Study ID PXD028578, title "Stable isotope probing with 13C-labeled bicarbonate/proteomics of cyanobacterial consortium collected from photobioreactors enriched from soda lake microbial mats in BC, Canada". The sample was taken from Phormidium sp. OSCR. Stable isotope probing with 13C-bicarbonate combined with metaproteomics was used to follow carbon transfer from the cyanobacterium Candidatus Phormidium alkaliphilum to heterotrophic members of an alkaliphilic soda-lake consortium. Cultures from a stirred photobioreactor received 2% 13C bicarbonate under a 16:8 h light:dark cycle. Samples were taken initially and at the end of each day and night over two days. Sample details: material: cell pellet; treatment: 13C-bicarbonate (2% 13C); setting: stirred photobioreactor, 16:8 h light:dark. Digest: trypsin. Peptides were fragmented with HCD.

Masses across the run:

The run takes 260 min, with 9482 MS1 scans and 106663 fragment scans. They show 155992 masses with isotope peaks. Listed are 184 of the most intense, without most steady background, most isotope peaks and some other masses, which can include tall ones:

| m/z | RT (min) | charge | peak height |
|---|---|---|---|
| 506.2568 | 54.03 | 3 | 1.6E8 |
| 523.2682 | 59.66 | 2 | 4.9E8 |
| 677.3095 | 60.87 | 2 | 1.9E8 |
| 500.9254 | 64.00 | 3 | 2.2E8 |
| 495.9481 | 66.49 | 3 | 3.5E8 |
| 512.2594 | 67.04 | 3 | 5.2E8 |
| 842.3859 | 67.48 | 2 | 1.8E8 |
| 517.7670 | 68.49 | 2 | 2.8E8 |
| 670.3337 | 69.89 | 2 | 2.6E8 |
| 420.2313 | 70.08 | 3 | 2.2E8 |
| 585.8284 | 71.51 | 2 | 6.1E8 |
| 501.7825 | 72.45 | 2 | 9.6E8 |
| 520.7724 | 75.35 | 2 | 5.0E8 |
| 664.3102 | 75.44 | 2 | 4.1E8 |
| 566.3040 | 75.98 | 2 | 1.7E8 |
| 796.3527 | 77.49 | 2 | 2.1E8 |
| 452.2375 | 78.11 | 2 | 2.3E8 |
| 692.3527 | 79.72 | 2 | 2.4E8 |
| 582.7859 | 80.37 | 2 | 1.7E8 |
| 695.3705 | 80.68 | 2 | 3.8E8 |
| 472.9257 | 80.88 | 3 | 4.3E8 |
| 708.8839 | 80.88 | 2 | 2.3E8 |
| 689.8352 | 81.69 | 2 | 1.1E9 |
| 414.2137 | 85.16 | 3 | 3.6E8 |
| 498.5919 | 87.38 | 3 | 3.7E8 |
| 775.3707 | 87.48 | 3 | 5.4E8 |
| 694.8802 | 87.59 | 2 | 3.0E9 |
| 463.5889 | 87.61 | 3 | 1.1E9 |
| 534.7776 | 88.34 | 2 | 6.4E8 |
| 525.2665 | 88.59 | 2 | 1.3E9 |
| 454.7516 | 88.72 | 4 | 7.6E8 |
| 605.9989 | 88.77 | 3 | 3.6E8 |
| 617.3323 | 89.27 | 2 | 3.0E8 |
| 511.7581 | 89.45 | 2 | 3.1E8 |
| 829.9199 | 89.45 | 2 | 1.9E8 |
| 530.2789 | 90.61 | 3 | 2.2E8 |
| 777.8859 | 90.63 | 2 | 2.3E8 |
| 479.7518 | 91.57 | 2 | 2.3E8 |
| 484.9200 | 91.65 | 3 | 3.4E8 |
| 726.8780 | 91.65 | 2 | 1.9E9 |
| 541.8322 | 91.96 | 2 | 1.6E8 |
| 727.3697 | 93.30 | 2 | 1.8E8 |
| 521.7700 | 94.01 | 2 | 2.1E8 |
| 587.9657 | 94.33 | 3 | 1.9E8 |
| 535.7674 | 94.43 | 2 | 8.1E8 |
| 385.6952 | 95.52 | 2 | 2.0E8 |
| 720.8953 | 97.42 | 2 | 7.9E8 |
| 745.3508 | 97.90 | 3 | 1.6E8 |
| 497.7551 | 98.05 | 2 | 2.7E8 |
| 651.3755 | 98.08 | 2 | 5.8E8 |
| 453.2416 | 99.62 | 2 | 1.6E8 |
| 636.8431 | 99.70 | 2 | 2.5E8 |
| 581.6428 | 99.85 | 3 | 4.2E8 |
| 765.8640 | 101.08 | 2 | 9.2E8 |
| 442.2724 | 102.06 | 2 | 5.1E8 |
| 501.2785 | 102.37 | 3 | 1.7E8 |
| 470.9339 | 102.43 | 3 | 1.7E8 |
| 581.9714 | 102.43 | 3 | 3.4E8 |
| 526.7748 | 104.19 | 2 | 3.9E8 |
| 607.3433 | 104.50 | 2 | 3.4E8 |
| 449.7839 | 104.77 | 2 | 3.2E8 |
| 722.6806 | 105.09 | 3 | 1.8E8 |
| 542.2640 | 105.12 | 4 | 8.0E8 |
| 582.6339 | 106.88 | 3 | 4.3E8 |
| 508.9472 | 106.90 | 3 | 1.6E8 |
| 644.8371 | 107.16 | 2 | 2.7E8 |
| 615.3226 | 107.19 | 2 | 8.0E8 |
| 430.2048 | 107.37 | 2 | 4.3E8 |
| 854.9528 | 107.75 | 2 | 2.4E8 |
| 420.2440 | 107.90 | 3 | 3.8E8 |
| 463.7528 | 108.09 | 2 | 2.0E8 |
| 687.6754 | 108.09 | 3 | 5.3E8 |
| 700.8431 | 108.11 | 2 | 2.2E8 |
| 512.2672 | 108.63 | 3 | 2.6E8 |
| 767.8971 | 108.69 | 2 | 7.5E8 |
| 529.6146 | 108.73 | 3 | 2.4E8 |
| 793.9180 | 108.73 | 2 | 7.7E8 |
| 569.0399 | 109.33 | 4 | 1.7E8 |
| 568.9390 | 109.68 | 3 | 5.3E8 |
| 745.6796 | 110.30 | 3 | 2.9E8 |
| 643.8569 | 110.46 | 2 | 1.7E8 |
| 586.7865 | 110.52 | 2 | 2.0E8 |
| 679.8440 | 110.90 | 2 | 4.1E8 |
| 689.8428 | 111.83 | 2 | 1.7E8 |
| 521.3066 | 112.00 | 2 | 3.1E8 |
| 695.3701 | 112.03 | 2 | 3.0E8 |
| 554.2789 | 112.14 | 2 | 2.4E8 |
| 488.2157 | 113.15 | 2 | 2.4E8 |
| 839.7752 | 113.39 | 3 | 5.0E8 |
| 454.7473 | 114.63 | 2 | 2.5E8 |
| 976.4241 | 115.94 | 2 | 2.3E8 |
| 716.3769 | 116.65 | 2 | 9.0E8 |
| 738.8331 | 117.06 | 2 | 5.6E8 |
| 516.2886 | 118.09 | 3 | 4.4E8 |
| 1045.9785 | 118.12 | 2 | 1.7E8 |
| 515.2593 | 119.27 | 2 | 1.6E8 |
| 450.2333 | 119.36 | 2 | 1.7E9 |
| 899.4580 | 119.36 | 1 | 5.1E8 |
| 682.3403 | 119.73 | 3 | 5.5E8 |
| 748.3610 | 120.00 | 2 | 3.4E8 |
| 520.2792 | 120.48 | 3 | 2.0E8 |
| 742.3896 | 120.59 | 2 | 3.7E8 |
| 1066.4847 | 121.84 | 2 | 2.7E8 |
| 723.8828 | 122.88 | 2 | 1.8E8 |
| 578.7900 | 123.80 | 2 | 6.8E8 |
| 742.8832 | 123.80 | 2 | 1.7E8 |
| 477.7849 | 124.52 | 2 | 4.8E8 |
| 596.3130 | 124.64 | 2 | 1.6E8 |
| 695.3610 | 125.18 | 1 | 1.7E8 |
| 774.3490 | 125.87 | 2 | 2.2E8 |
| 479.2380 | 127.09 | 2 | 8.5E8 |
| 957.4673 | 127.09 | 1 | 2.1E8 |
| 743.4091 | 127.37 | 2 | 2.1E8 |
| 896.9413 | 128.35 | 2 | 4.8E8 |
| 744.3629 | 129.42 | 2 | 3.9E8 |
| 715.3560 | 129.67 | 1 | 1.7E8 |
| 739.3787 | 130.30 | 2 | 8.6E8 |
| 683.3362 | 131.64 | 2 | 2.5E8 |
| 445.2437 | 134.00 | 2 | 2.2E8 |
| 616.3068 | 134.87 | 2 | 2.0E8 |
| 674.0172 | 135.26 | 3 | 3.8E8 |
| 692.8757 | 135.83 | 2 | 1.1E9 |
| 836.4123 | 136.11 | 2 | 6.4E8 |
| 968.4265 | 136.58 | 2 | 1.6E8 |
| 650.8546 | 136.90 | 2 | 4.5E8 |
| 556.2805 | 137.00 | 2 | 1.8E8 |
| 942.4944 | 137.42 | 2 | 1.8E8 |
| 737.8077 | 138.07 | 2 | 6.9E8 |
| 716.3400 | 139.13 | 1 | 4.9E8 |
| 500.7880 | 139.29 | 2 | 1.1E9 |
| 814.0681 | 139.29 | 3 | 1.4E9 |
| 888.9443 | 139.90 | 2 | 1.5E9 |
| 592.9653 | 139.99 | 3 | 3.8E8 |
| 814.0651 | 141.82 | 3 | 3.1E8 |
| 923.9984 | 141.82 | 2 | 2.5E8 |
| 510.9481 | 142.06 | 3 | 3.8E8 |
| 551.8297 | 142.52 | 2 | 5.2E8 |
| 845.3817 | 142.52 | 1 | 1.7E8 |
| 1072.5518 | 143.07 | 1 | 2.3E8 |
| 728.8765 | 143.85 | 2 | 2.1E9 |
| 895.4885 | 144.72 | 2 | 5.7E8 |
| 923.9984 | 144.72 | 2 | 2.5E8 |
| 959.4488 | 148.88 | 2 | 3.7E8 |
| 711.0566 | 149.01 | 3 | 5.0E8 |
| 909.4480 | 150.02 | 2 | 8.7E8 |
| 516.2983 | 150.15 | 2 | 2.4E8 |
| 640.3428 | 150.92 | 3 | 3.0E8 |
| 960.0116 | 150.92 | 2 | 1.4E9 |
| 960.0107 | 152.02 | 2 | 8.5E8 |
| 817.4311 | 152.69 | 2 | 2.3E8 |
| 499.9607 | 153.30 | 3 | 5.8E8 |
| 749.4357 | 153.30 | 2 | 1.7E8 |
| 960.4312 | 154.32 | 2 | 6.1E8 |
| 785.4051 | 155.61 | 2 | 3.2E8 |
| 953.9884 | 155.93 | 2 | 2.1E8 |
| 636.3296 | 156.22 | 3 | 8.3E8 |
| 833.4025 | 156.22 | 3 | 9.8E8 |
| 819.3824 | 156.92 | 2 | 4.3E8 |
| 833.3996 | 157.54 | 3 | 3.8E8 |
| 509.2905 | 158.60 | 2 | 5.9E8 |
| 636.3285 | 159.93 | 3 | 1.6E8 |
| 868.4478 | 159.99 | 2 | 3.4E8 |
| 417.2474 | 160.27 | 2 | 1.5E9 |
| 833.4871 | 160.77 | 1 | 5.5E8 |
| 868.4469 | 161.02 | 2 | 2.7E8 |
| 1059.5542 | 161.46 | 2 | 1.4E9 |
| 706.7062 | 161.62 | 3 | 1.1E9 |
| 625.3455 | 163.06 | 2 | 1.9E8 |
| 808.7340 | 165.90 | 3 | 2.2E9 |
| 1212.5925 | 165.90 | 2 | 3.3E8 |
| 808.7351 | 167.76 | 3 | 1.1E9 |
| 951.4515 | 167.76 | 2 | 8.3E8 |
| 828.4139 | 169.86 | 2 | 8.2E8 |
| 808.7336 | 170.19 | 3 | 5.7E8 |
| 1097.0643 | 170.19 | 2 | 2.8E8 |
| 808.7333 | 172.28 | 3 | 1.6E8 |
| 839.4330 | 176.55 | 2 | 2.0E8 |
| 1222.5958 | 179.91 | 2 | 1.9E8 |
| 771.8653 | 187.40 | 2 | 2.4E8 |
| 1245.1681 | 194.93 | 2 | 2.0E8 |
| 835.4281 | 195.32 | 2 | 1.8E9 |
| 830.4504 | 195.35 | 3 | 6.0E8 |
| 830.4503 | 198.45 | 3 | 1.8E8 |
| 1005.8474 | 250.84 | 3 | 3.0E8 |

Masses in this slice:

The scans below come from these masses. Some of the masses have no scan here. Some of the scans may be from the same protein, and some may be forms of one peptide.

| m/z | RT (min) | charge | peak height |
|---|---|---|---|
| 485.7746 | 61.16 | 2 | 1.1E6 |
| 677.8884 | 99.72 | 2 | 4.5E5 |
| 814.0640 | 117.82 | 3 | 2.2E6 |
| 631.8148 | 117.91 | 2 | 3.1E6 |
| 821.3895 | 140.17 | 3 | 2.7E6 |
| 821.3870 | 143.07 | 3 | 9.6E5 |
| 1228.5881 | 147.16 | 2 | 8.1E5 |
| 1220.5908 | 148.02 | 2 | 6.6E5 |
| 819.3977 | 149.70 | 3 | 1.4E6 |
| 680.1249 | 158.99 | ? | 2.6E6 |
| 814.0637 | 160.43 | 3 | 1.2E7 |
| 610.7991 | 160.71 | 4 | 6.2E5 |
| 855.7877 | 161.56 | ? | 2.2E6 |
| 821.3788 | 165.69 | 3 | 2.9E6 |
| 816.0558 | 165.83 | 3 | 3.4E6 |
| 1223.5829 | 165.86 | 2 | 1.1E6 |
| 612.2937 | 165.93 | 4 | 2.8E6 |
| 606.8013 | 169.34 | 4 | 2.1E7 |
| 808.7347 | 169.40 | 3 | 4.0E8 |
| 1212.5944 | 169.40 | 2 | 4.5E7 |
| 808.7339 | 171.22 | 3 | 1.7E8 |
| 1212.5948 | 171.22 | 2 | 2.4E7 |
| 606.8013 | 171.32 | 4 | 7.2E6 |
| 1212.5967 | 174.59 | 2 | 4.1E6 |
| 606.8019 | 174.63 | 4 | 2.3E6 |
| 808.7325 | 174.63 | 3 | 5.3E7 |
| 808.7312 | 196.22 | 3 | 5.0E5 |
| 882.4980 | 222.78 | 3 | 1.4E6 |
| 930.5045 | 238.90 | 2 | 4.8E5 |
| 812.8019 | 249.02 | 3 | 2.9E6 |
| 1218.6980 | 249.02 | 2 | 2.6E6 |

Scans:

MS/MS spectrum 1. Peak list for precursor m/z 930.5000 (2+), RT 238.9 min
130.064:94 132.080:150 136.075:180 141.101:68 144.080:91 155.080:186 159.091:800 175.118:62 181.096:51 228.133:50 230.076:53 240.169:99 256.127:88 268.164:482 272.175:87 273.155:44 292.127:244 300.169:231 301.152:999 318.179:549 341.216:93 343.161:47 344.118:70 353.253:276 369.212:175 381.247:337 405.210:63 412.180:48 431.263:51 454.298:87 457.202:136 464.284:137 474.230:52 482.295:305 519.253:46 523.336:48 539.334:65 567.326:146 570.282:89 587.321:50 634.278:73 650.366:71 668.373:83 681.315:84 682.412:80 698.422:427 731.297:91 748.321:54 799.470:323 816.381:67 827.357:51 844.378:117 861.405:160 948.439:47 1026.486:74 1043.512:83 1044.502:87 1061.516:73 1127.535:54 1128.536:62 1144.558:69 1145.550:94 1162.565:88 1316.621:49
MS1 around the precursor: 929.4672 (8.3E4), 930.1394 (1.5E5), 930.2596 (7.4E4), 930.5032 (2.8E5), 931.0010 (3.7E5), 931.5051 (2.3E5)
Assignments: 318.179: y2; 431.263: y3; 698.422: y6; 799.470: y7; 292.127: b2; 405.210: b3; 519.253: b4; 634.278: b5; 748.321: b6; 861.405: b7; 948.439: b8; 1061.516: b9; 1162.565: b10; 300.169: y2-H2O; 731.297: b6-NH3; 844.378: b7-NH3; 1043.512: b9-H2O; 1044.502: b9-NH3; 1144.558: b10-H2O; 1145.550: b10-NH3; 256.127: internal-TPG; 268.164: internal-PGL; 343.161: internal-LND; 344.118: internal-NDN; 369.212: internal-ITPG; 381.247: internal-PGLI; 457.202: internal-LNDN; 567.326: internal-PGLIW; 136.075: imm(Y); 159.091: imm(W)
Hits:
1. YQLNDNISITPGLIWL (high)

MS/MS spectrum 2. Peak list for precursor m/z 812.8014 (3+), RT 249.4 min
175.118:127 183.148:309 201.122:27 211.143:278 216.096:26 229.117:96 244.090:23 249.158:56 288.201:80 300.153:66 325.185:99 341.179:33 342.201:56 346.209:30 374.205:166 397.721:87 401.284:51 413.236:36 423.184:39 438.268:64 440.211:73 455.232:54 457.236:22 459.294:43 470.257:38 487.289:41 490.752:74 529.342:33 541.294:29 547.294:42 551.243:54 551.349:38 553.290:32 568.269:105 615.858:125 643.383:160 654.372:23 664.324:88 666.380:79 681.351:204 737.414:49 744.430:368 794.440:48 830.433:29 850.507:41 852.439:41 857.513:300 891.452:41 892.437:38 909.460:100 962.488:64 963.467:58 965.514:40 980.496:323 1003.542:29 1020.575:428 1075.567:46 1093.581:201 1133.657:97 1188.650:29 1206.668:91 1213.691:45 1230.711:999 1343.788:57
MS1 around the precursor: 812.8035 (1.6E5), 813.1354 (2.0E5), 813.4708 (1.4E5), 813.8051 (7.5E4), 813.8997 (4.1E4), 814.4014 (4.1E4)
Assignments: 175.118: y1; 288.201: y2; 401.284: y3; 529.342: y4; 643.383: y5; 744.430: y6; 857.513: y7; 1020.575: y8; 1133.657: y9; 1230.711: y10; 615.858: y10^2+; 1343.788: y11; 244.090: b2; 440.211: b4; 568.269: b5; 681.351: b6; 794.440: b7; 909.460: b8; 980.496: b9; 1093.581: b10; 1206.668: b11; 1003.542: y8-NH3; 1213.691: y10-NH3; 423.184: b4-NH3; 551.243: b5-NH3; 664.324: b6-NH3; 891.452: b8-H2O; 892.437: b8-NH3; 962.488: b9-H2O; 963.467: b9-NH3; 1075.567: b10-H2O; 1188.650: b11-H2O; 216.096: a2; 183.148: internal-LP-CO; 201.122: internal-LD-CO; 211.143: internal-LP; 229.117: internal-LD; 300.153: internal-LDA; 325.185: internal-PVQ; 342.201: internal-ILD; 374.205: internal-PLY; 413.236: internal-ILDA; 438.268: internal-PVQI; 457.236: internal-ITNQ; 470.257: internal-QILD; 487.289: internal-LPLY; 551.349: internal-PVQIL; 666.380: internal-PVQILD
Hits:
1. QDPVQILDALLPLYITNQILR (high)

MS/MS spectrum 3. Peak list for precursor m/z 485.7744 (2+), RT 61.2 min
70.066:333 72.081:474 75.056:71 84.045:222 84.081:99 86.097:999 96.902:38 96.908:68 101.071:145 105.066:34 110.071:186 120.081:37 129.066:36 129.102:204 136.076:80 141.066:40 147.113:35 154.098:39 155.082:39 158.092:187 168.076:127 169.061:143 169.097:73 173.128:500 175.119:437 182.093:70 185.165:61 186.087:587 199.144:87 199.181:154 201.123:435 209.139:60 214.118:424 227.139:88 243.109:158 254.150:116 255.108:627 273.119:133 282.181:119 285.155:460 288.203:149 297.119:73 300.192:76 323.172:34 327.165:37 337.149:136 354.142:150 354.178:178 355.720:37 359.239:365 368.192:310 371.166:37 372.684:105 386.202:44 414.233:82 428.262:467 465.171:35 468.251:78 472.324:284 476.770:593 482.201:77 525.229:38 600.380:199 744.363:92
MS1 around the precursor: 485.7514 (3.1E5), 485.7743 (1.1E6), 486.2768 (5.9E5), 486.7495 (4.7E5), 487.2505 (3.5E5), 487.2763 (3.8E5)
Assignments: 175.119: y1; 288.203: y2; 359.239: y3; 472.324: y4; 600.380: y5; 186.087: b2; 243.109: b3; 371.166: b4; 168.076: b2-H2O; 169.061: b2-NH3; 354.142: b4-NH3; 482.201: b5-NH3; 101.071: a1; 158.092: a2; 476.770: p-H2O^2+; 84.045: imm(Q-NH3); 86.097: imm(L/I)
Hits:
1. QGGQQLALR (high)

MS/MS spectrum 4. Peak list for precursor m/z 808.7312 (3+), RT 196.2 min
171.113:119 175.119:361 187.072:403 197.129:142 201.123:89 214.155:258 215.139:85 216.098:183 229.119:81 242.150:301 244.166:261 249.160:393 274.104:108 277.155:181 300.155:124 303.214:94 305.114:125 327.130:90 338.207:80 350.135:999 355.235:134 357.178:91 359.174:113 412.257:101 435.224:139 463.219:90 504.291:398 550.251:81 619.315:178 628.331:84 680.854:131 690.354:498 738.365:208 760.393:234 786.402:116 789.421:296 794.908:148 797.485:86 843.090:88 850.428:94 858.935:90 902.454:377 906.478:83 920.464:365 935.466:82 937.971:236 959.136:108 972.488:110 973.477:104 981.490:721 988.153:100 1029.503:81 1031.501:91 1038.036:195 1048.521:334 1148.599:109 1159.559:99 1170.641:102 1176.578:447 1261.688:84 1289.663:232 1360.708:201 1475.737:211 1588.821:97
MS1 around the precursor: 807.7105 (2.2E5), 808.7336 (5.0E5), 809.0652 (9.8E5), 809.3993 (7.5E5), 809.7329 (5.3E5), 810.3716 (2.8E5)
Assignments: 175.119: y1; 303.214: y2; 504.291: y4; 619.315: y5; 690.354: y6; 789.421: y7; 920.464: y8; 1048.521: y9; 1176.578: y10; 1289.663: y11; 1360.708: y12; 680.854: y12^2+; 1475.737: y13; 738.365: y13^2+; 1588.821: y14; 794.908: y14^2+; 858.935: y15^2+; 902.454: y16^2+; 937.971: y17^2+; 981.490: y18^2+; 1038.036: y19^2+; 187.072: b2; 350.135: b3; 463.219: b4; 550.251: b5; 1031.501: y9-NH3; 1159.559: y10-NH3; 786.402: y14-NH3^2+; 850.428: y15-NH3^2+; 972.488: y18-H2O^2+; 435.224: a4; 171.113: internal-VA; 201.123: internal-LS; 214.155: internal-QL-CO; 216.098: internal-SQ; 229.119: internal-LD; 242.150: internal-QL; 249.160: internal-YL-CO; 274.104: internal-ADS; 277.155: internal-YL; 300.155: internal-LDA; 357.178: internal-QLD; 359.174: internal-QMV
Hits:
1. GEYLSASQLDALQQMVADSNKR (high)

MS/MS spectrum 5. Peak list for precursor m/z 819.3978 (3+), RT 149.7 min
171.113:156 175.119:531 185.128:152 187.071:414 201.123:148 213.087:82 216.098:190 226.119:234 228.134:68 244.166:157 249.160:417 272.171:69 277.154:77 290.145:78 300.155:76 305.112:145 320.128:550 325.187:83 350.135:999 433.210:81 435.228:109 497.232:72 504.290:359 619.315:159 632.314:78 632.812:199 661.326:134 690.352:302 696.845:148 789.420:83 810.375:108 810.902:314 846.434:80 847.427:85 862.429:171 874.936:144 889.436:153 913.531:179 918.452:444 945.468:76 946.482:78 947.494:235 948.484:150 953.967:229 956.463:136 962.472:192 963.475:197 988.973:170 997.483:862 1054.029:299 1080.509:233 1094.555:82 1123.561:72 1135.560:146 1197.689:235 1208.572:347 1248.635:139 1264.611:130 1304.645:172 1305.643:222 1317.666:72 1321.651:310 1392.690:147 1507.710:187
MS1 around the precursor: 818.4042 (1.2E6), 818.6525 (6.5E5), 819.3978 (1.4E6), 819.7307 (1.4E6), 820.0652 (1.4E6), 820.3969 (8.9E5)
Compared with scan 4, the neutral mass is about 32.00 Da heavier. Shared peaks include that scan's b2, b3, y1, y4, y5, y6 and y7. Shifted by that mass, divided by the ion's charge: that scan's y9 to 1080.509, y10 to 1208.572, y11 to 1321.651, y12 to 1392.690, y12^2+ to 696.845.
Assignments: 175.119: y1; 504.290: y4; 619.315: y5; 690.352: y6; 789.420: y7; 1080.509: y9; 1208.572: y10; 1321.651: y11; 661.326: y11^2+; 1392.690: y12; 696.845: y12^2+; 1507.710: y13; 810.902: y14^2+; 874.936: y15^2+; 918.452: y16^2+; 953.967: y17^2+; 997.483: y18^2+; 1054.029: y19^2+; 1135.560: y20^2+; 187.071: b2; 350.135: b3; 1304.645: y11-NH3; 945.468: y17-NH3^2+; 988.973: y18-NH3^2+; 171.113: internal-VA; 185.128: internal-AL; 201.123: internal-LS; 216.098: internal-SQ; 249.160: internal-YL-CO; 277.154: internal-YL; 300.155: internal-LDA; 1305.643: y11-NH3 isotope
Hits:
1. GEYLSASQLDALQQM[Dioxidation]VADSNKR (fairly high)

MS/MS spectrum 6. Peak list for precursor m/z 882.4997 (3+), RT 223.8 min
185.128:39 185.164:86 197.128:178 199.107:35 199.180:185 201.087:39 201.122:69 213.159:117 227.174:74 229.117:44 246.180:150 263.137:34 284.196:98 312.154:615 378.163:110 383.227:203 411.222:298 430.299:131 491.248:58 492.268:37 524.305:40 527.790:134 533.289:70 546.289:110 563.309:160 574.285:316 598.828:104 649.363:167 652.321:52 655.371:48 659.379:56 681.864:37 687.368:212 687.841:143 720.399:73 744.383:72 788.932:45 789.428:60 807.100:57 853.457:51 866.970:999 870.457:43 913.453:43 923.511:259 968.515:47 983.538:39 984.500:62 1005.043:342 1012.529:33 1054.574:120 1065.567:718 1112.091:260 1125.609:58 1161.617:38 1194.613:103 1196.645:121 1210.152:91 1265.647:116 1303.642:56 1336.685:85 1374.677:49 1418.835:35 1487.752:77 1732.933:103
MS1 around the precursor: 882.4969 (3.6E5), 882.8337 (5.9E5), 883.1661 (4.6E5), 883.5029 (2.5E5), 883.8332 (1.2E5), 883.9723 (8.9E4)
Assignments: 246.180: y2; 430.299: y4; 1418.835: y13; 1732.933: y16; 866.970: y16^2+; 923.511: y17^2+; 1005.043: y18^2+; 1054.574: y19^2+; 1112.091: y20^2+; 1161.617: y21^2+; 1210.152: y22^2+; 807.100: y22^3+; 227.174: b2; 789.428: b14^2+; 199.180: a2; 284.196: internal-AIV; 312.154: internal-PVD; 378.163: internal-DVY; 411.222: internal-PVDV; 491.248: internal-DVYI; 524.305: internal-PEAII; 574.285: internal-PVDVY; 687.368: internal-PVDVYI
Hits:
1. LIPVDVYIPGC[Carbamidomethyl]PPRPEAIIDAIVK (fairly high)

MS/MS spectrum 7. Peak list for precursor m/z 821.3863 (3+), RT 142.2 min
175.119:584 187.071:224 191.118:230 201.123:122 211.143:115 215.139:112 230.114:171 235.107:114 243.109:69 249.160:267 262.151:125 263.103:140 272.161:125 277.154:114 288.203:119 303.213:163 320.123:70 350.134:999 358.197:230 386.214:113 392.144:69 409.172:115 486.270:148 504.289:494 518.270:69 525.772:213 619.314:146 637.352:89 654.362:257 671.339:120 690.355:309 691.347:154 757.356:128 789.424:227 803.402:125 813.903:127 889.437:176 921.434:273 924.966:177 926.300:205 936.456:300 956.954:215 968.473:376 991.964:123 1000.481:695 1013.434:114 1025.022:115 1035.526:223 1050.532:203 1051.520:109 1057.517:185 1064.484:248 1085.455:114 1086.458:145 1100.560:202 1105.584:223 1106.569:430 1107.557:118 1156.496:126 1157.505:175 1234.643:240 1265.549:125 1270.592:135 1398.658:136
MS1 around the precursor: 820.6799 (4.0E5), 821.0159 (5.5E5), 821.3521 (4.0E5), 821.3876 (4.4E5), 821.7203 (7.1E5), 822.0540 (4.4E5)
Compared with scan 4, this peptide measures about 37.97 Da heavier. Recurring here: scan 4's b2, b3, y1, y2, y4, y5, y6 and y7. Shifted by that mass, divided by the ion's charge: that scan's y13^2+ to 757.356, y14^2+ to 813.903, y16^2+ to 921.434, y17^2+ to 956.954, y18^2+ to 1000.481.
Assignments: 175.119: y1; 303.213: y2; 504.289: y4; 619.314: y5; 690.355: y6; 789.424: y7; 936.456: y8; 757.356: y13^2+; 813.903: y14^2+; 921.434: y16^2+; 956.954: y17^2+; 1000.481: y18^2+; 187.071: b2; 350.134: b3; 1086.458: b10; 1157.505: b11; 1270.592: b12; 1398.658: b13; 486.270: y4-H2O; 386.214: y7-H2O^2+; 924.966: y17-CH4SO^2+; 968.473: y18-CH4SO^2+; 991.964: y18-NH3^2+; 201.123: internal-LS; 249.160: internal-YL-CO; 272.161: internal-LSA; 277.154: internal-YL
Hits:
1. GEYLSASQLDALQQM[Oxidation]VADSNKR with a sodium ion in place of a proton (+21.982 Da); the site is not settled (fairly high)

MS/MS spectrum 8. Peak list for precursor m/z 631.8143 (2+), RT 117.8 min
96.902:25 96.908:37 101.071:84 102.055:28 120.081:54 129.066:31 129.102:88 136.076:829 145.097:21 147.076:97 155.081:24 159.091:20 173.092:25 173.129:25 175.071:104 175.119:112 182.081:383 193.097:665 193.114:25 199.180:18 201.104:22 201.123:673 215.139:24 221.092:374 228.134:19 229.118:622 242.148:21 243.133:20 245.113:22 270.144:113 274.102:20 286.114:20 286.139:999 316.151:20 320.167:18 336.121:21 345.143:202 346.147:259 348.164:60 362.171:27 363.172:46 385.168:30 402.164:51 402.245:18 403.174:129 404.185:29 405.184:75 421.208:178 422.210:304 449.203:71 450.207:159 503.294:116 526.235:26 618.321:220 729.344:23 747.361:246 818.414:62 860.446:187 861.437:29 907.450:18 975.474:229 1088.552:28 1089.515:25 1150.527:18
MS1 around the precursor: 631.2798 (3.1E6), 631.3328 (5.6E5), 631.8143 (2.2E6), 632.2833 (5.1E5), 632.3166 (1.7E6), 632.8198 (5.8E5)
Assignments: 175.119: y1; 402.245: y3; 503.294: y4; 618.321: y5; 747.361: y6; 860.446: y7; 975.474: y8; 1088.552: y9; 175.071: b2; 729.344: y6-H2O; 422.210: y7-NH3^2+; 270.144: b3-H2O; 385.168: b4-H2O; 147.076: a2; 316.151: internal-SLD; 102.055: imm(E)
Hits:
1. SSLDLEDTLNR (high)

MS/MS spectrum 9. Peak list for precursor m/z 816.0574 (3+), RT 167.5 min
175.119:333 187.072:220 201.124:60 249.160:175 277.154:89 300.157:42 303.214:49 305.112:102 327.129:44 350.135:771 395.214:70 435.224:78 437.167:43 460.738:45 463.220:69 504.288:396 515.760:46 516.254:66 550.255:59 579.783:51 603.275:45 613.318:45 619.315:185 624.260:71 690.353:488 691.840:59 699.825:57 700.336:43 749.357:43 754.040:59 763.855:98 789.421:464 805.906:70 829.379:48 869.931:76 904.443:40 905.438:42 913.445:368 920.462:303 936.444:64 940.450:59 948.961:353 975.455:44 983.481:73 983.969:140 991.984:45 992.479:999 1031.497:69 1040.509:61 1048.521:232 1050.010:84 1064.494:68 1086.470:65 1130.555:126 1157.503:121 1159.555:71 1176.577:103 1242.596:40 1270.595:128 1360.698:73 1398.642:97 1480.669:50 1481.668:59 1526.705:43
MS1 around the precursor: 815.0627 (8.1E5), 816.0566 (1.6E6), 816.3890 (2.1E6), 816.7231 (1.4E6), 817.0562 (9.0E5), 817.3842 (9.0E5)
Relative to scan 7, the neutral mass is about 15.99 Da lighter. The peaks in common include that scan's b12, b13, y1, y2, y4, y5, y6 and y7. Moved by the same mass, divided by the ion's charge: scan 7's y8 to 920.462, y13^2+ to 749.357, y14^2+ to 805.906, y16^2+ to 913.445, y17^2+ to 948.961.
Assignments: 175.119: y1; 303.214: y2; 504.288: y4; 619.315: y5; 690.353: y6; 789.421: y7; 395.214: y7^2+; 920.462: y8; 460.738: y8^2+; 1048.521: y9; 1176.577: y10; 1360.698: y12; 749.357: y13^2+; 805.906: y14^2+; 869.931: y15^2+; 913.445: y16^2+; 948.961: y17^2+; 992.479: y18^2+; 1130.555: y20^2+; 754.040: y20^3+; 187.072: b2; 350.135: b3; 463.220: b4; 550.255: b5; 1086.470: b10; 1157.503: b11; 1270.595: b12; 1398.642: b13; 1526.705: b14; 1031.497: y9-NH3; 515.760: y9-H2O^2+; 516.254: y9-NH3^2+; 1159.555: y10-NH3; 579.783: y10-H2O^2+; 1480.669: y13-NH3; 904.443: y16-H2O^2+; 940.450: y17-NH3^2+; 983.481: y18-H2O^2+; 983.969: y18-NH3^2+; 1040.509: y19-NH3^2+; 603.275: b6-H2O; 435.224: a4; 1242.596: a12; 201.124: internal-LS; 249.160: internal-YL-CO; 277.154: internal-YL; 1481.668: y13-NH3 isotope
Hits:
1. GEYLSASQLDALQQMVADSNKR plus a sodium ion in place of a proton (+21.982 Da), site not determined (fairly high)

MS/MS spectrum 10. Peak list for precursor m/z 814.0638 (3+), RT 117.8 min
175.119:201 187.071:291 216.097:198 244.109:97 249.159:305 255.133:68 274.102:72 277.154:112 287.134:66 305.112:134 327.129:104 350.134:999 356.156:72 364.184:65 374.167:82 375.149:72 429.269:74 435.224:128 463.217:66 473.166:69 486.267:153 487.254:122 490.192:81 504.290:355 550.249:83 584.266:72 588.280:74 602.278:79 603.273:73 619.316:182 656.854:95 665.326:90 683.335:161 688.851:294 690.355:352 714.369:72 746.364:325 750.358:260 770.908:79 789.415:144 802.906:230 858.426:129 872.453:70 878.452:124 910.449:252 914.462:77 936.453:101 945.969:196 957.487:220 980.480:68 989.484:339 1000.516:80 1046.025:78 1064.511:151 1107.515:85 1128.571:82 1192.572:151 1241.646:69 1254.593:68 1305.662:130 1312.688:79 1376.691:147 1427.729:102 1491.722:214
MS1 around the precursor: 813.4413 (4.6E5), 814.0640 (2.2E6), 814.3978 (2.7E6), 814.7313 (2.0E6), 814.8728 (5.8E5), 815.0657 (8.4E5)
Compared with scan 4, this peptide measures about 16.00 Da heavier. Recurring here: scan 4's b3, b4, b5, y1, y4, y5, y6 and y7. Shifted by that mass, divided by the ion's charge: scan 4's y8 to 936.453, y9 to 1064.511, y10 to 1192.572, y11 to 1305.662, y12^2+ to 688.851.
Assignments: 175.119: y1; 504.290: y4; 619.316: y5; 690.355: y6; 789.415: y7; 936.453: y8; 1064.511: y9; 1192.572: y10; 1305.662: y11; 688.851: y12^2+; 1491.722: y13; 746.364: y13^2+; 802.906: y14^2+; 910.449: y16^2+; 945.969: y17^2+; 989.484: y18^2+; 1046.025: y19^2+; 187.071: b2; 350.134: b3; 463.217: b4; 550.249: b5; 872.453: y8-CH4SO; 1000.516: y9-CH4SO; 1128.571: y10-CH4SO; 588.280: y10-NH3^2+; 1312.688: y12-CH4SO; 656.854: y12-CH4SO^2+; 1427.729: y13-CH4SO; 714.369: y13-CH4SO^2+; 770.908: y14-CH4SO^2+; 858.426: y15-NH3^2+; 878.452: y16-CH4SO^2+; 957.487: y18-CH4SO^2+; 980.480: y18-H2O^2+; 603.273: b6-H2O; 435.224: a4; 216.097: internal-SQ; 249.159: internal-YL-CO; 274.102: internal-ADS; 277.154: internal-YL; 287.134: internal-ASQ; 364.184: internal-YLS; 374.167: internal-SASQ
Hits:
1. GEYLSASQLDALQQM[Oxidation]VADSNKR (high)

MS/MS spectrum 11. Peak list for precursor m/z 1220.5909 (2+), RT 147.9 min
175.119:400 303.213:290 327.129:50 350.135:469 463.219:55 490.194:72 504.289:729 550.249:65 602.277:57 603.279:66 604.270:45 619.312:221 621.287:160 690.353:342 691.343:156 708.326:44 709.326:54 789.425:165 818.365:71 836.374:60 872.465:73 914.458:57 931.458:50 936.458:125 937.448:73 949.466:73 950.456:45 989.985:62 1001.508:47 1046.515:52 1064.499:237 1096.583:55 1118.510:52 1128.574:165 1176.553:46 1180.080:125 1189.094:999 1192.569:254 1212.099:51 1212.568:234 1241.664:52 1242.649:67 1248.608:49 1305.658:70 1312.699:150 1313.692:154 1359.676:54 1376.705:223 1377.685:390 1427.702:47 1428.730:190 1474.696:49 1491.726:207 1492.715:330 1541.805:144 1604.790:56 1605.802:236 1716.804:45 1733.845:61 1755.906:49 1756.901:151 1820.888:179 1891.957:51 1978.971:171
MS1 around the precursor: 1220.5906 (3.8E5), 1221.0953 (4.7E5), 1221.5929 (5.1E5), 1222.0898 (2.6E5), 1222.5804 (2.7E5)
The same neutral mass as scan 10, at another charge, but 30 min later. The peaks in common include scan 10's y4, y5, y6, y7, y8, y10, y11 and y13.
Assignments: 175.119: y1; 303.213: y2; 504.289: y4; 619.312: y5; 690.353: y6; 789.425: y7; 936.458: y8; 1192.569: y10; 1305.658: y11; 1376.705: y12; 1491.726: y13; 1604.790: y14; 350.135: b3; 463.219: b4; 550.249: b5; 621.287: b6; 708.326: b7; 836.374: b8; 949.466: b9; 1064.499: b10; 1248.608: b12; 1046.515: y9-H2O; 1128.574: y10-CH4SO; 1241.664: y11-CH4SO; 1312.699: y12-CH4SO; 1359.676: y12-NH3; 1474.696: y13-NH3; 1755.906: y16-CH4SO; 937.448: y17-NH3^2+; 603.279: b6-H2O; 818.365: b8-H2O; 931.458: b9-H2O; 1118.510: b11-NH3; 1212.099: p-NH3^2+; 1313.692: y12-CH4SO isotope
Hits:
1. GEYLSASQLDALQQM[Oxidation]VADSNKR (high)

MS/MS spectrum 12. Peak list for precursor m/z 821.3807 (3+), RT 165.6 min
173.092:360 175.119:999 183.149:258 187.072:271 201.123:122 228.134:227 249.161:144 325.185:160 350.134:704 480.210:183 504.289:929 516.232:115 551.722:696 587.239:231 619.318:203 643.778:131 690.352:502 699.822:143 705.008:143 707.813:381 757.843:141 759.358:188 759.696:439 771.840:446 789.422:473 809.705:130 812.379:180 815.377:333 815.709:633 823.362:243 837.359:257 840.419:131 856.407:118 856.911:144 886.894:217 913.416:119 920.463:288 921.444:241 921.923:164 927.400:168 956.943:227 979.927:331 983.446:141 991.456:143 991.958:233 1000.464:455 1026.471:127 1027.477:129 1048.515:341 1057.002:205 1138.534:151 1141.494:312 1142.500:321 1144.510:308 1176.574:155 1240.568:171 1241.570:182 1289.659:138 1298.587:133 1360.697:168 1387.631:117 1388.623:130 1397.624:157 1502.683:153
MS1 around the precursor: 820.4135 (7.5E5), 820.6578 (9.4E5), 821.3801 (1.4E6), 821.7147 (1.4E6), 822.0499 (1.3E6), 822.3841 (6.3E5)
Relative to scan 4, this peptide measures about 37.95 Da heavier. The peaks in common include that scan's y5, y6, y7, y8, y9, y10, y11 and y12. Shifted by that mass, divided by the ion's charge: scan 4's y17^2+ to 956.943, y18^2+ to 1000.464, y19^2+ to 1057.002.
Assignments: 175.119: y1; 504.289: y4; 619.318: y5; 690.352: y6; 789.422: y7; 920.463: y8; 1048.515: y9; 1176.574: y10; 1289.659: y11; 1360.697: y12; 956.943: y17^2+; 1000.464: y18^2+; 1057.002: y19^2+; 705.008: y19^3+; 1138.534: y20^2+; 759.358: y20^3+; 187.072: b2; 350.134: b3; 1144.510: b21^2+; 991.456: y18-H2O^2+; 991.958: y18-NH3^2+; 815.377: p-H2O^3+; 815.709: p-NH3^3+; 201.123: internal-LS; 759.696: y20^3+ isotope
Hits:
1. GEYLSASQLDALQQMVADSNKR + a calcium ion in place of two protons (+37.947 Da) (site open) (fairly high)

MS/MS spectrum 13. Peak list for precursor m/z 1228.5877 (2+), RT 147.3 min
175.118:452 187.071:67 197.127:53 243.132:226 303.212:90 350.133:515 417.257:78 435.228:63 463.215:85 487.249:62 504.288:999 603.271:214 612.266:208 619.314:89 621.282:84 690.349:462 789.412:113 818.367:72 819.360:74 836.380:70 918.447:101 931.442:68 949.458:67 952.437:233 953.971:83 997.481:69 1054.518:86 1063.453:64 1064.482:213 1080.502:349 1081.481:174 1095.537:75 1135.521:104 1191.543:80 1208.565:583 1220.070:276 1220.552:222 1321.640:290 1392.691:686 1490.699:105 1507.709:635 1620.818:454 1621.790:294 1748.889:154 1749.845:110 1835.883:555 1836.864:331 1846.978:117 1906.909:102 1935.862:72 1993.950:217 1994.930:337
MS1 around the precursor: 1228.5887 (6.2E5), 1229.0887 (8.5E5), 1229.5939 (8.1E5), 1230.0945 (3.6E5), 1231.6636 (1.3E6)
The same neutral mass as scan 5, at another charge, but 2 min earlier. Shared peaks include scan 5's y9, y10, y11, y12, y13, y16^2+, y17^2+ and y18^2+.
Assignments: 175.118: y1; 303.212: y2; 417.257: y3; 504.288: y4; 619.314: y5; 690.349: y6; 789.412: y7; 952.437: y8; 1080.502: y9; 1208.565: y10; 1321.640: y11; 1392.691: y12; 1507.709: y13; 1620.818: y14; 1835.883: y16; 918.447: y16^2+; 1906.909: y17; 953.971: y17^2+; 1993.950: y18; 997.481: y18^2+; 187.071: b2; 350.133: b3; 463.215: b4; 621.282: b6; 836.380: b8; 949.458: b9; 1064.482: b10; 1135.521: b11; 1191.543: y10-NH3; 1490.699: y13-NH3; 603.271: b6-H2O; 818.367: b8-H2O; 819.360: b8-NH3; 931.442: b9-H2O; 1935.862: b18-NH3; 1220.070: p-NH3^2+
Hits:
1. GEYLSASQLDALQQM[Dioxidation]VADSNKR (fairly high)

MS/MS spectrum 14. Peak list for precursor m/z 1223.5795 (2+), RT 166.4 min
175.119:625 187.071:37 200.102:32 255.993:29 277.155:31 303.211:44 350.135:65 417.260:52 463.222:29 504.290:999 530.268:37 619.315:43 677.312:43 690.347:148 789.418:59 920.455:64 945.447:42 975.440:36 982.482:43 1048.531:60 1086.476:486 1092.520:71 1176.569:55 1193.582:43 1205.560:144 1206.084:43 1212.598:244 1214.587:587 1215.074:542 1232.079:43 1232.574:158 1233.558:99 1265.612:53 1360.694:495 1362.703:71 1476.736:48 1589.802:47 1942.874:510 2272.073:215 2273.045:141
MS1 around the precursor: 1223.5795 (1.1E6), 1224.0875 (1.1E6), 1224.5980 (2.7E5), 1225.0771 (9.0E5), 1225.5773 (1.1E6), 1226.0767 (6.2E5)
Same neutral mass as scan 9, at another charge. The peaks in common include scan 9's y4, y5, y6, y7, y8, y9, y10 and y12.
Assignments: 175.119: y1; 303.211: y2; 417.260: y3; 504.290: y4; 619.315: y5; 690.347: y6; 789.418: y7; 920.455: y8; 1048.531: y9; 1176.569: y10; 1360.694: y12; 187.071: b2; 350.135: b3; 463.222: b4; 1086.476: b10; 1942.874: b18; 2272.073: b21; 1214.587: p-H2O^2+; 1215.074: p-NH3^2+; 277.155: internal-YL
Hits:
1. GEYLSASQLDALQQMVADSNKR with a sodium ion in place of a proton (+21.982 Da) (unlocalised) (fairly high)

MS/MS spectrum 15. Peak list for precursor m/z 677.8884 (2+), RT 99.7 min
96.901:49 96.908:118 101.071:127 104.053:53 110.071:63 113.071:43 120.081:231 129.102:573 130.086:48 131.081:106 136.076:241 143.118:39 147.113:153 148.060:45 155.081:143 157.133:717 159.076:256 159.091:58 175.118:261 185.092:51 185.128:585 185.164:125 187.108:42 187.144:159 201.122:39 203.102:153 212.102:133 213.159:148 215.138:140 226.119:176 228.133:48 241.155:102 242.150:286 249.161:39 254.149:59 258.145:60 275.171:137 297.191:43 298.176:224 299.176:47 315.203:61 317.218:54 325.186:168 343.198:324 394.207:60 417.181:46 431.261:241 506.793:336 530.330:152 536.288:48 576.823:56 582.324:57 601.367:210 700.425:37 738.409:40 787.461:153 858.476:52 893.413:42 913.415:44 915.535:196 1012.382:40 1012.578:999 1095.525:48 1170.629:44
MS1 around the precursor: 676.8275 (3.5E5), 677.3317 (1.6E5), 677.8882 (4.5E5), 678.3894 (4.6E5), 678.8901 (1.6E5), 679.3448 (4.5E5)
Assignments: 147.113: y1; 275.171: y2; 431.261: y4; 530.330: y5; 601.367: y6; 787.461: y8; 1012.578: y11; 506.793: y11^2+; 185.128: b2; 242.150: b3; 343.198: b4; 129.102: y1-H2O; 130.086: y1-NH3; 258.145: y2-NH3; 576.823: y13-H2O^2+; 325.186: b4-H2O; 157.133: a2; 315.203: a4; 131.081: internal-GT-CO; 155.081: internal-PG; 159.076: internal-GT; 187.108: internal-SV; 226.119: internal-PGA; 228.133: internal-VQ; 101.071: imm(Q)
Hits:
1. ALGTPGASVAVGVQK (high)

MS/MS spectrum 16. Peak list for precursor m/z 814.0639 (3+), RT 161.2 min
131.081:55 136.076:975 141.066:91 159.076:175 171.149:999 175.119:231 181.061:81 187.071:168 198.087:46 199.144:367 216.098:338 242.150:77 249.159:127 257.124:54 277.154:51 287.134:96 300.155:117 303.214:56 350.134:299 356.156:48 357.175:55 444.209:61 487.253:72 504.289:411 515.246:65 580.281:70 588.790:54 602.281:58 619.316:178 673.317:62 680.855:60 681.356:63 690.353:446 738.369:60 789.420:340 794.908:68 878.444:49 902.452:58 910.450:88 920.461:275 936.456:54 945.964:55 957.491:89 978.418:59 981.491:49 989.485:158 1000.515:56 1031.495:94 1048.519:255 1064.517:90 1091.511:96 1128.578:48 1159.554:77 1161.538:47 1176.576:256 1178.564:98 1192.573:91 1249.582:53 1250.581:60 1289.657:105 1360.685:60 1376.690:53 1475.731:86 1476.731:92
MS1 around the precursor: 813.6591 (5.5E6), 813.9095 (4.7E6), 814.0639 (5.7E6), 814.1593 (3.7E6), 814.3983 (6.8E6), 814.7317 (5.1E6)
The same precursor as scan 10, but 43 min later. Shared peaks include scan 10's y6, y7, y8, y9, y10, y16^2+, y17^2+ and y18^2+.
Assignments: 175.119: y1; 303.214: y2; 504.289: y4; 619.316: y5; 690.353: y6; 789.420: y7; 936.456: y8; 1064.517: y9; 1192.573: y10; 910.450: y16^2+; 945.964: y17^2+; 989.485: y18^2+; 187.071: b2; 350.134: b3; 1000.515: y9-CH4SO; 1128.578: y10-CH4SO; 957.491: y18-CH4SO^2+; 159.076: a2; 198.087: internal-SQ-H2O; 216.098: internal-SQ; 242.150: internal-QL; 249.159: internal-YL-CO; 257.124: internal-QQ; 277.154: internal-YL; 287.134: internal-ASQ; 300.155: internal-LDA; 357.175: internal-QLD; 444.209: internal-SQLD; 136.076: imm(Y)
Hits:
1. GEYLSASQLDALQQM[Oxidation]VADSNKR (high)

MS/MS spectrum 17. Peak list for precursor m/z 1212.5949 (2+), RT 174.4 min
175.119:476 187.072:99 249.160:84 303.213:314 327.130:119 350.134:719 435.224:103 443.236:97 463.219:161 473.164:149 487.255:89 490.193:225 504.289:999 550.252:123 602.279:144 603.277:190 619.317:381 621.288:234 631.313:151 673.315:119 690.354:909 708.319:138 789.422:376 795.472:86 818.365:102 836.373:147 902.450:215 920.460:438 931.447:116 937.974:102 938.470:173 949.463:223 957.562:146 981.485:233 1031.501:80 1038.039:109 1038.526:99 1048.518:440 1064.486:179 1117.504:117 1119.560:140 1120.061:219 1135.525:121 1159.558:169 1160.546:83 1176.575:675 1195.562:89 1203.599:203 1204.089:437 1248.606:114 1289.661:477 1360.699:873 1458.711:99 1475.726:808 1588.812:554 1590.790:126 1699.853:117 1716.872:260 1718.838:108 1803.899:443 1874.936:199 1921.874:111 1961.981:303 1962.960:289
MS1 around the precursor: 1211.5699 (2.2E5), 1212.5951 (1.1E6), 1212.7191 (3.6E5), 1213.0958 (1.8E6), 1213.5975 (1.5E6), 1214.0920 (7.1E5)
Same neutral mass as scan 4, in a different charge state, but 22 min earlier. Recurring here: scan 4's y11, y12, y13, y14, y16^2+, y17^2+, y18^2+ and y19^2+.
Assignments: 175.119: y1; 303.213: y2; 504.289: y4; 619.317: y5; 690.354: y6; 789.422: y7; 920.460: y8; 1048.518: y9; 1176.575: y10; 1289.661: y11; 1360.699: y12; 1475.726: y13; 1588.812: y14; 1716.872: y15; 1803.899: y16; 902.450: y16^2+; 1874.936: y17; 937.974: y17^2+; 1961.981: y18; 981.485: y18^2+; 1038.039: y19^2+; 1119.560: y20^2+; 187.072: b2; 350.134: b3; 463.219: b4; 550.252: b5; 621.288: b6; 708.319: b7; 836.373: b8; 949.463: b9; 1064.486: b10; 1135.525: b11; 1248.606: b12; 1031.501: y9-NH3; 1159.558: y10-NH3; 1458.711: y13-NH3; 1699.853: y15-NH3; 603.277: b6-H2O; 818.365: b8-H2O; 931.447: b9-H2O; 1117.504: b11-H2O; 435.224: a4; 1203.599: p-H2O^2+; 1204.089: p-NH3^2+; 938.470: y17^2+ isotope; 1120.061: y20^2+ isotope
Hits:
1. GEYLSASQLDALQQMVADSNKR (high)

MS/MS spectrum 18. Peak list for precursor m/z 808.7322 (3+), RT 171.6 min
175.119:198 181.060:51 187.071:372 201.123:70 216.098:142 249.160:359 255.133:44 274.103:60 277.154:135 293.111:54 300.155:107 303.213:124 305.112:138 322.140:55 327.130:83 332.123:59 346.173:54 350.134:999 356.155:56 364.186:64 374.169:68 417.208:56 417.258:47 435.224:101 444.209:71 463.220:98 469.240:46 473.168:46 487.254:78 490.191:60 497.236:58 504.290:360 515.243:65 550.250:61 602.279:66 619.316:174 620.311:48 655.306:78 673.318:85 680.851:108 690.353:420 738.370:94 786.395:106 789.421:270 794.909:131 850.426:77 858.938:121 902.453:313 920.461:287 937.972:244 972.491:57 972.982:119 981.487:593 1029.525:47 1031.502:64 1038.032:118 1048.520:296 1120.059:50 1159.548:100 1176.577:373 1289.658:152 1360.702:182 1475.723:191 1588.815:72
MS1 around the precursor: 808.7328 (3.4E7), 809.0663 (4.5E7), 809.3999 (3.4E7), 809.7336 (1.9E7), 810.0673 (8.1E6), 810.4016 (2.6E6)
The same neutral mass as scan 17, in a different charge state, but 3 min earlier. Shared peaks include scan 17's y11, y12, y13, y14, y16^2+, y17^2+, y18^2+ and y19^2+.
Assignments: 175.119: y1; 303.213: y2; 417.258: y3; 504.290: y4; 619.316: y5; 690.353: y6; 789.421: y7; 920.461: y8; 1048.520: y9; 1176.577: y10; 1289.658: y11; 1360.702: y12; 680.851: y12^2+; 1475.723: y13; 738.370: y13^2+; 1588.815: y14; 794.909: y14^2+; 858.938: y15^2+; 902.453: y16^2+; 937.972: y17^2+; 981.487: y18^2+; 1038.032: y19^2+; 187.071: b2; 350.134: b3; 463.220: b4; 550.250: b5; 1031.502: y9-NH3; 1159.548: y10-NH3; 786.395: y14-NH3^2+; 850.426: y15-NH3^2+; 972.491: y18-H2O^2+; 972.982: y18-NH3^2+; 1029.525: y19-NH3^2+; 332.123: b3-H2O; 322.140: a3; 435.224: a4; 201.123: internal-LS; 216.098: internal-SQ; 249.160: internal-YL-CO; 274.103: internal-ADS; 277.154: internal-YL; 293.111: internal-EY; 300.155: internal-LDA; 346.173: internal-YLS-H2O; 364.186: internal-YLS; 374.169: internal-SASQ; 444.209: internal-SQLD
Hits:
1. GEYLSASQLDALQQMVADSNKR (high)

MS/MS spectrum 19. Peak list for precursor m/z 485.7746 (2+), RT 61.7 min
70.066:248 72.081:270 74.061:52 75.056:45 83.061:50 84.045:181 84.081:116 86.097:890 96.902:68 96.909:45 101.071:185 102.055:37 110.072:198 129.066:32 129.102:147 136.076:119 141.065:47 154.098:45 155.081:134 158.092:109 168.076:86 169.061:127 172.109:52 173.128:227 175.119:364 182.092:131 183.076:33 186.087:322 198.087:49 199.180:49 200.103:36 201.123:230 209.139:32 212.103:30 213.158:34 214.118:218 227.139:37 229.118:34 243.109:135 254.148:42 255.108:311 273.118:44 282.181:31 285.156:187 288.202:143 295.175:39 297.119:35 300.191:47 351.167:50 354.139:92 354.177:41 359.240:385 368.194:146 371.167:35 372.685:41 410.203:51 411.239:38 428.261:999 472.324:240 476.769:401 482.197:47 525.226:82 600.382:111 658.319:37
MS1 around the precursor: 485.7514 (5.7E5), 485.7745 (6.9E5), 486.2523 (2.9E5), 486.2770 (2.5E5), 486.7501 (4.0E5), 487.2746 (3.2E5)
Same precursor as scan 3. Shared peaks include scan 3's b2, b3, b4, y1, y2, y3, y4 and y5.
Assignments: 175.119: y1; 288.202: y2; 359.240: y3; 472.324: y4; 600.382: y5; 186.087: b2; 243.109: b3; 371.167: b4; 168.076: b2-H2O; 169.061: b2-NH3; 354.139: b4-NH3; 482.197: b5-NH3; 101.071: a1; 158.092: a2; 476.769: p-H2O^2+; 84.045: imm(Q-NH3); 86.097: imm(L/I)
Hits:
1. QGGQQLALR (high)

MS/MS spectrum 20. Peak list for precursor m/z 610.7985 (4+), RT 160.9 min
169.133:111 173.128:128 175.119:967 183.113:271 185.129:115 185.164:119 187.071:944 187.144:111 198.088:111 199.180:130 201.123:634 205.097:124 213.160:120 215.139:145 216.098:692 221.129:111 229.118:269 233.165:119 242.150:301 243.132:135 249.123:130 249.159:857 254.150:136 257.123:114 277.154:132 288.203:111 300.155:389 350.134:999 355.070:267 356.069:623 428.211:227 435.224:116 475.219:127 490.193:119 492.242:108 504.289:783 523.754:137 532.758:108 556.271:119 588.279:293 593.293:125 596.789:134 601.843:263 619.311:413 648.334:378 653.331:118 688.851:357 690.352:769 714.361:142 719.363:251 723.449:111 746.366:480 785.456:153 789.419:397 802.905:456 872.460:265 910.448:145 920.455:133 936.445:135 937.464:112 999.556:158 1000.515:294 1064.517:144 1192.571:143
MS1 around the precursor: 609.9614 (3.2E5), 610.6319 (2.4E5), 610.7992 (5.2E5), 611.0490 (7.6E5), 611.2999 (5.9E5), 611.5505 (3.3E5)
The same neutral mass as scan 11, in a different charge state, but 13 min later. Shared peaks include that scan's b3, y1, y4, y5, y6, y7, y8 and y10.
Assignments: 175.119: y1; 504.289: y4; 619.311: y5; 690.352: y6; 789.419: y7; 936.445: y8; 1064.517: y9; 532.758: y9^2+; 1192.571: y10; 596.789: y10^2+; 653.331: y11^2+; 688.851: y12^2+; 746.366: y13^2+; 802.905: y14^2+; 910.448: y16^2+; 187.071: b2; 350.134: b3; 872.460: y8-CH4SO; 1000.515: y9-CH4SO; 523.754: y9-H2O^2+; 588.279: y10-NH3^2+; 714.361: y13-CH4SO^2+; 937.464: y17-NH3^2+; 173.128: internal-LS-CO; 183.113: internal-LS-H2O; 185.129: internal-AL; 198.088: internal-SQ-H2O; 201.123: internal-LS; 216.098: internal-SQ; 229.118: internal-LD; 242.150: internal-QL; 249.159: internal-YL-CO; 257.123: internal-QQ; 277.154: internal-YL; 300.155: internal-LDA; 428.211: internal-QLDA; 435.224: internal-YLSA
Hits:
1. GEYLSASQLDALQQM[Oxidation]VADSNKR (high)

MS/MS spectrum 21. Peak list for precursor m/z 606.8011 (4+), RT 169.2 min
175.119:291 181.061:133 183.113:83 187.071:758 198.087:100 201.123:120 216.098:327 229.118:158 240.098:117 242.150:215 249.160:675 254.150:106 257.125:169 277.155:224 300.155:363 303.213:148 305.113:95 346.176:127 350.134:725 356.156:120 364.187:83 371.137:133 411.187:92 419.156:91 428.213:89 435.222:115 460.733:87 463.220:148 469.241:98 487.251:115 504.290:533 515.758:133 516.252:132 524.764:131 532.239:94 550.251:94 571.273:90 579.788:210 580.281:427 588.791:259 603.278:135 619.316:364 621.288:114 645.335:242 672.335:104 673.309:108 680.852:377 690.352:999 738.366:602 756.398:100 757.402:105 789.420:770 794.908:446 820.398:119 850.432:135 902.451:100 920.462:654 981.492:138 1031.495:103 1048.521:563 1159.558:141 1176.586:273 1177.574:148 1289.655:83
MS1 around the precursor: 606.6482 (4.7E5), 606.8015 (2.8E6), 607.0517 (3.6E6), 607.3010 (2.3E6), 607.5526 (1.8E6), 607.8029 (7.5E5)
The same neutral mass as scan 17, at another charge, but 5 min earlier. The peaks in common include that scan's y6, y7, y8, y9, y10, y11, y16^2+ and y18^2+.
Assignments: 175.119: y1; 303.213: y2; 504.290: y4; 619.316: y5; 690.352: y6; 789.420: y7; 920.462: y8; 460.733: y8^2+; 1048.521: y9; 524.764: y9^2+; 1176.586: y10; 588.791: y10^2+; 1289.655: y11; 645.335: y11^2+; 680.852: y12^2+; 738.366: y13^2+; 794.908: y14^2+; 902.451: y16^2+; 981.492: y18^2+; 187.071: b2; 350.134: b3; 463.220: b4; 550.251: b5; 621.288: b6; 672.335: y6-H2O; 1031.495: y9-NH3; 515.758: y9-H2O^2+; 516.252: y9-NH3^2+; 1159.558: y10-NH3; 579.788: y10-H2O^2+; 580.281: y10-NH3^2+; 850.432: y15-NH3^2+; 532.239: b5-H2O; 603.278: b6-H2O; 435.222: a4; 183.113: internal-LS-H2O; 198.087: internal-SQ-H2O; 201.123: internal-LS; 216.098: internal-SQ; 229.118: internal-LD; 242.150: internal-QL; 249.160: internal-YL-CO; 257.125: internal-QQ; 277.155: internal-YL; 300.155: internal-LDA; 346.176: internal-YLS-H2O; 364.187: internal-YLS; 428.213: internal-QLDA
Hits:
1. GEYLSASQLDALQQMVADSNKR (high)

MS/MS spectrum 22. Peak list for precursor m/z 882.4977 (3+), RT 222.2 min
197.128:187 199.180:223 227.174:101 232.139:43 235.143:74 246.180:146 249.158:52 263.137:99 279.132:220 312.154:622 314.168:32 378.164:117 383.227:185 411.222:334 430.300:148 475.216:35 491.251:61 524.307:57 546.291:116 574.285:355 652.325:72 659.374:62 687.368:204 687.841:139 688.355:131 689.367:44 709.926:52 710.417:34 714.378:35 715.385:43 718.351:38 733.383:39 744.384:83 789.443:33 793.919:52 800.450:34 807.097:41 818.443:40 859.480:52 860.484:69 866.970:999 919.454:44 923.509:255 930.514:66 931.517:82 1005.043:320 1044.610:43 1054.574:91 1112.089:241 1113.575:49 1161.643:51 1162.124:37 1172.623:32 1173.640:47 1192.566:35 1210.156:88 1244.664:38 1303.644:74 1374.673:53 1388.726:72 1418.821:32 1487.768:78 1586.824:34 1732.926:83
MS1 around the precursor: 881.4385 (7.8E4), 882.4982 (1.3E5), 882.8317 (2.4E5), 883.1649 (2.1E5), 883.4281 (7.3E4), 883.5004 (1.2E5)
The same precursor as scan 6, but 2 min earlier. Recurring here: that scan's y16, y16^2+, y17^2+, y18^2+, y19^2+, y20^2+, y22^2+ and y22^3+.
Assignments: 246.180: y2; 430.300: y4; 1418.821: y13; 709.926: y13^2+; 818.443: y15^2+; 1732.926: y16; 866.970: y16^2+; 923.509: y17^2+; 1005.043: y18^2+; 1054.574: y19^2+; 1112.089: y20^2+; 1210.156: y22^2+; 807.097: y22^3+; 227.174: b2; 800.450: b7; 199.180: a2; 312.154: internal-PVD; 314.168: internal-VDV; 378.164: internal-DVY; 411.222: internal-PVDV; 491.251: internal-DVYI; 524.307: internal-PEAII; 574.285: internal-PVDVY; 687.368: internal-PVDVYI
Hits:
1. LIPVDVYIPGC[Carbamidomethyl]PPRPEAIIDAIVK (high)

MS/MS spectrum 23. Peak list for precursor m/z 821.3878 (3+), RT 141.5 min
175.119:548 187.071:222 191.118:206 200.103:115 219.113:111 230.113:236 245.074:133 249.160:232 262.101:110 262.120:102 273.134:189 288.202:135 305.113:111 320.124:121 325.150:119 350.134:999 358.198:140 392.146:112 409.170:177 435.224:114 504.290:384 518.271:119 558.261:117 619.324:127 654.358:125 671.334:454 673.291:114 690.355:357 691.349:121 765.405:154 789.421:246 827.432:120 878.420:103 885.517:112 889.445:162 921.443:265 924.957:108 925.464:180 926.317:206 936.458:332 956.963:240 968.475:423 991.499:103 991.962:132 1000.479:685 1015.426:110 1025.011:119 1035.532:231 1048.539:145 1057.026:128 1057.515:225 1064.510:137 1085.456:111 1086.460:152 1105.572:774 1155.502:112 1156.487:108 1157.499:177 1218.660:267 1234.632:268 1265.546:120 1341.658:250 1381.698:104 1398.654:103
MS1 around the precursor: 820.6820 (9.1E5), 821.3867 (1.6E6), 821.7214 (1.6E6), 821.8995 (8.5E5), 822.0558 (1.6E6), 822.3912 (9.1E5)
The same precursor as scan 7. The peaks in common include scan 7's y1, y4, y6, y7, y8, y16^2+, y17^2+ and y18^2+.
Assignments: 175.119: y1; 504.290: y4; 690.355: y6; 789.421: y7; 936.458: y8; 1064.510: y9; 921.443: y16^2+; 956.963: y17^2+; 1000.479: y18^2+; 1057.026: y19^2+; 187.071: b2; 350.134: b3; 1157.499: b11; 1398.654: b13; 889.445: y16-CH4SO^2+; 924.957: y17-CH4SO^2+; 968.475: y18-CH4SO^2+; 991.962: y18-NH3^2+; 435.224: internal-YLSA; 925.464: y17-CH4SO^2+ isotope
Hits:
1. GEYLSASQLDALQQM[Oxidation]VADSNKR, carrying a sodium ion in place of a proton (+21.982 Da) at an undetermined site (fairly high)

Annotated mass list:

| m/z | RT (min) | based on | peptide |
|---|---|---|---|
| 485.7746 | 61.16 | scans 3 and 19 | QGGQQLALR |
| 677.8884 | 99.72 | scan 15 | ALGTPGASVAVGVQK |
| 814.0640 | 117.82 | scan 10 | GEYLSASQLDALQQM[Oxidation]VADSNKR |
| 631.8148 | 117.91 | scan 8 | SSLDLEDTLNR |
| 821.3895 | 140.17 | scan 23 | GEYLSASQLDALQQM[Oxidation]VADSNKR with a sodium ion in place of a proton (+21.982 Da) (unlocalised) |
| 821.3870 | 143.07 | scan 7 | GEYLSASQLDALQQM[Oxidation]VADSNKR + a sodium ion in place of a proton (+21.982 Da) (site open) |
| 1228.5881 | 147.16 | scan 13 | GEYLSASQLDALQQM[Dioxidation]VADSNKR |
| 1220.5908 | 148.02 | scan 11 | GEYLSASQLDALQQM[Oxidation]VADSNKR |
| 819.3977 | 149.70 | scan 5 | GEYLSASQLDALQQM[Dioxidation]VADSNKR |
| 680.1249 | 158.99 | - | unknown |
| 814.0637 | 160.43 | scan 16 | GEYLSASQLDALQQM[Oxidation]VADSNKR |
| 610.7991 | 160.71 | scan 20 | GEYLSASQLDALQQM[Oxidation]VADSNKR |
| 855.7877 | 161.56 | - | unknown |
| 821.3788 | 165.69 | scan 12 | GEYLSASQLDALQQMVADSNKR with a calcium ion in place of two protons (+37.947 Da) (unlocalised) |
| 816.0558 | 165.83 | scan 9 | GEYLSASQLDALQQMVADSNKR with a sodium ion in place of a proton (+21.982 Da) (unlocalised) |
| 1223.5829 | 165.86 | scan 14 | GEYLSASQLDALQQMVADSNKR plus a sodium ion in place of a proton (+21.982 Da), site not determined |
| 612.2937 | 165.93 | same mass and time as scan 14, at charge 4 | GEYLSASQLDALQQMVADSNKR + a sodium ion in place of a proton (+21.982 Da) (site open) |
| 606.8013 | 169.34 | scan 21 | GEYLSASQLDALQQMVADSNKR |
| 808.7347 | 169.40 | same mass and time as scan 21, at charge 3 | GEYLSASQLDALQQMVADSNKR |
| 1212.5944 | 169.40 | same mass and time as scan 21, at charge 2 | GEYLSASQLDALQQMVADSNKR |
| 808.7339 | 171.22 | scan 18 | GEYLSASQLDALQQMVADSNKR |
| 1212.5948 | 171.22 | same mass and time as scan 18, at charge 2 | GEYLSASQLDALQQMVADSNKR |
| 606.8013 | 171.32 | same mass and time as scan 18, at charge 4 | GEYLSASQLDALQQMVADSNKR |
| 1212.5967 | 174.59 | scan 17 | GEYLSASQLDALQQMVADSNKR |
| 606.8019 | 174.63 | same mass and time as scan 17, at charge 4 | GEYLSASQLDALQQMVADSNKR |
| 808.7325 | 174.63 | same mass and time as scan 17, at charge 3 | GEYLSASQLDALQQMVADSNKR |
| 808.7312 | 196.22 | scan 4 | GEYLSASQLDALQQMVADSNKR |
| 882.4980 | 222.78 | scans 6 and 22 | LIPVDVYIPGC[Carbamidomethyl]PPRPEAIIDAIVK |
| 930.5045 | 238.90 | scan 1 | YQLNDNISITPGLIWL |
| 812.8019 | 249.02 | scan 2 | QDPVQILDALLPLYITNQILR |
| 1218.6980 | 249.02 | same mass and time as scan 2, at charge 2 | QDPVQILDALLPLYITNQILR |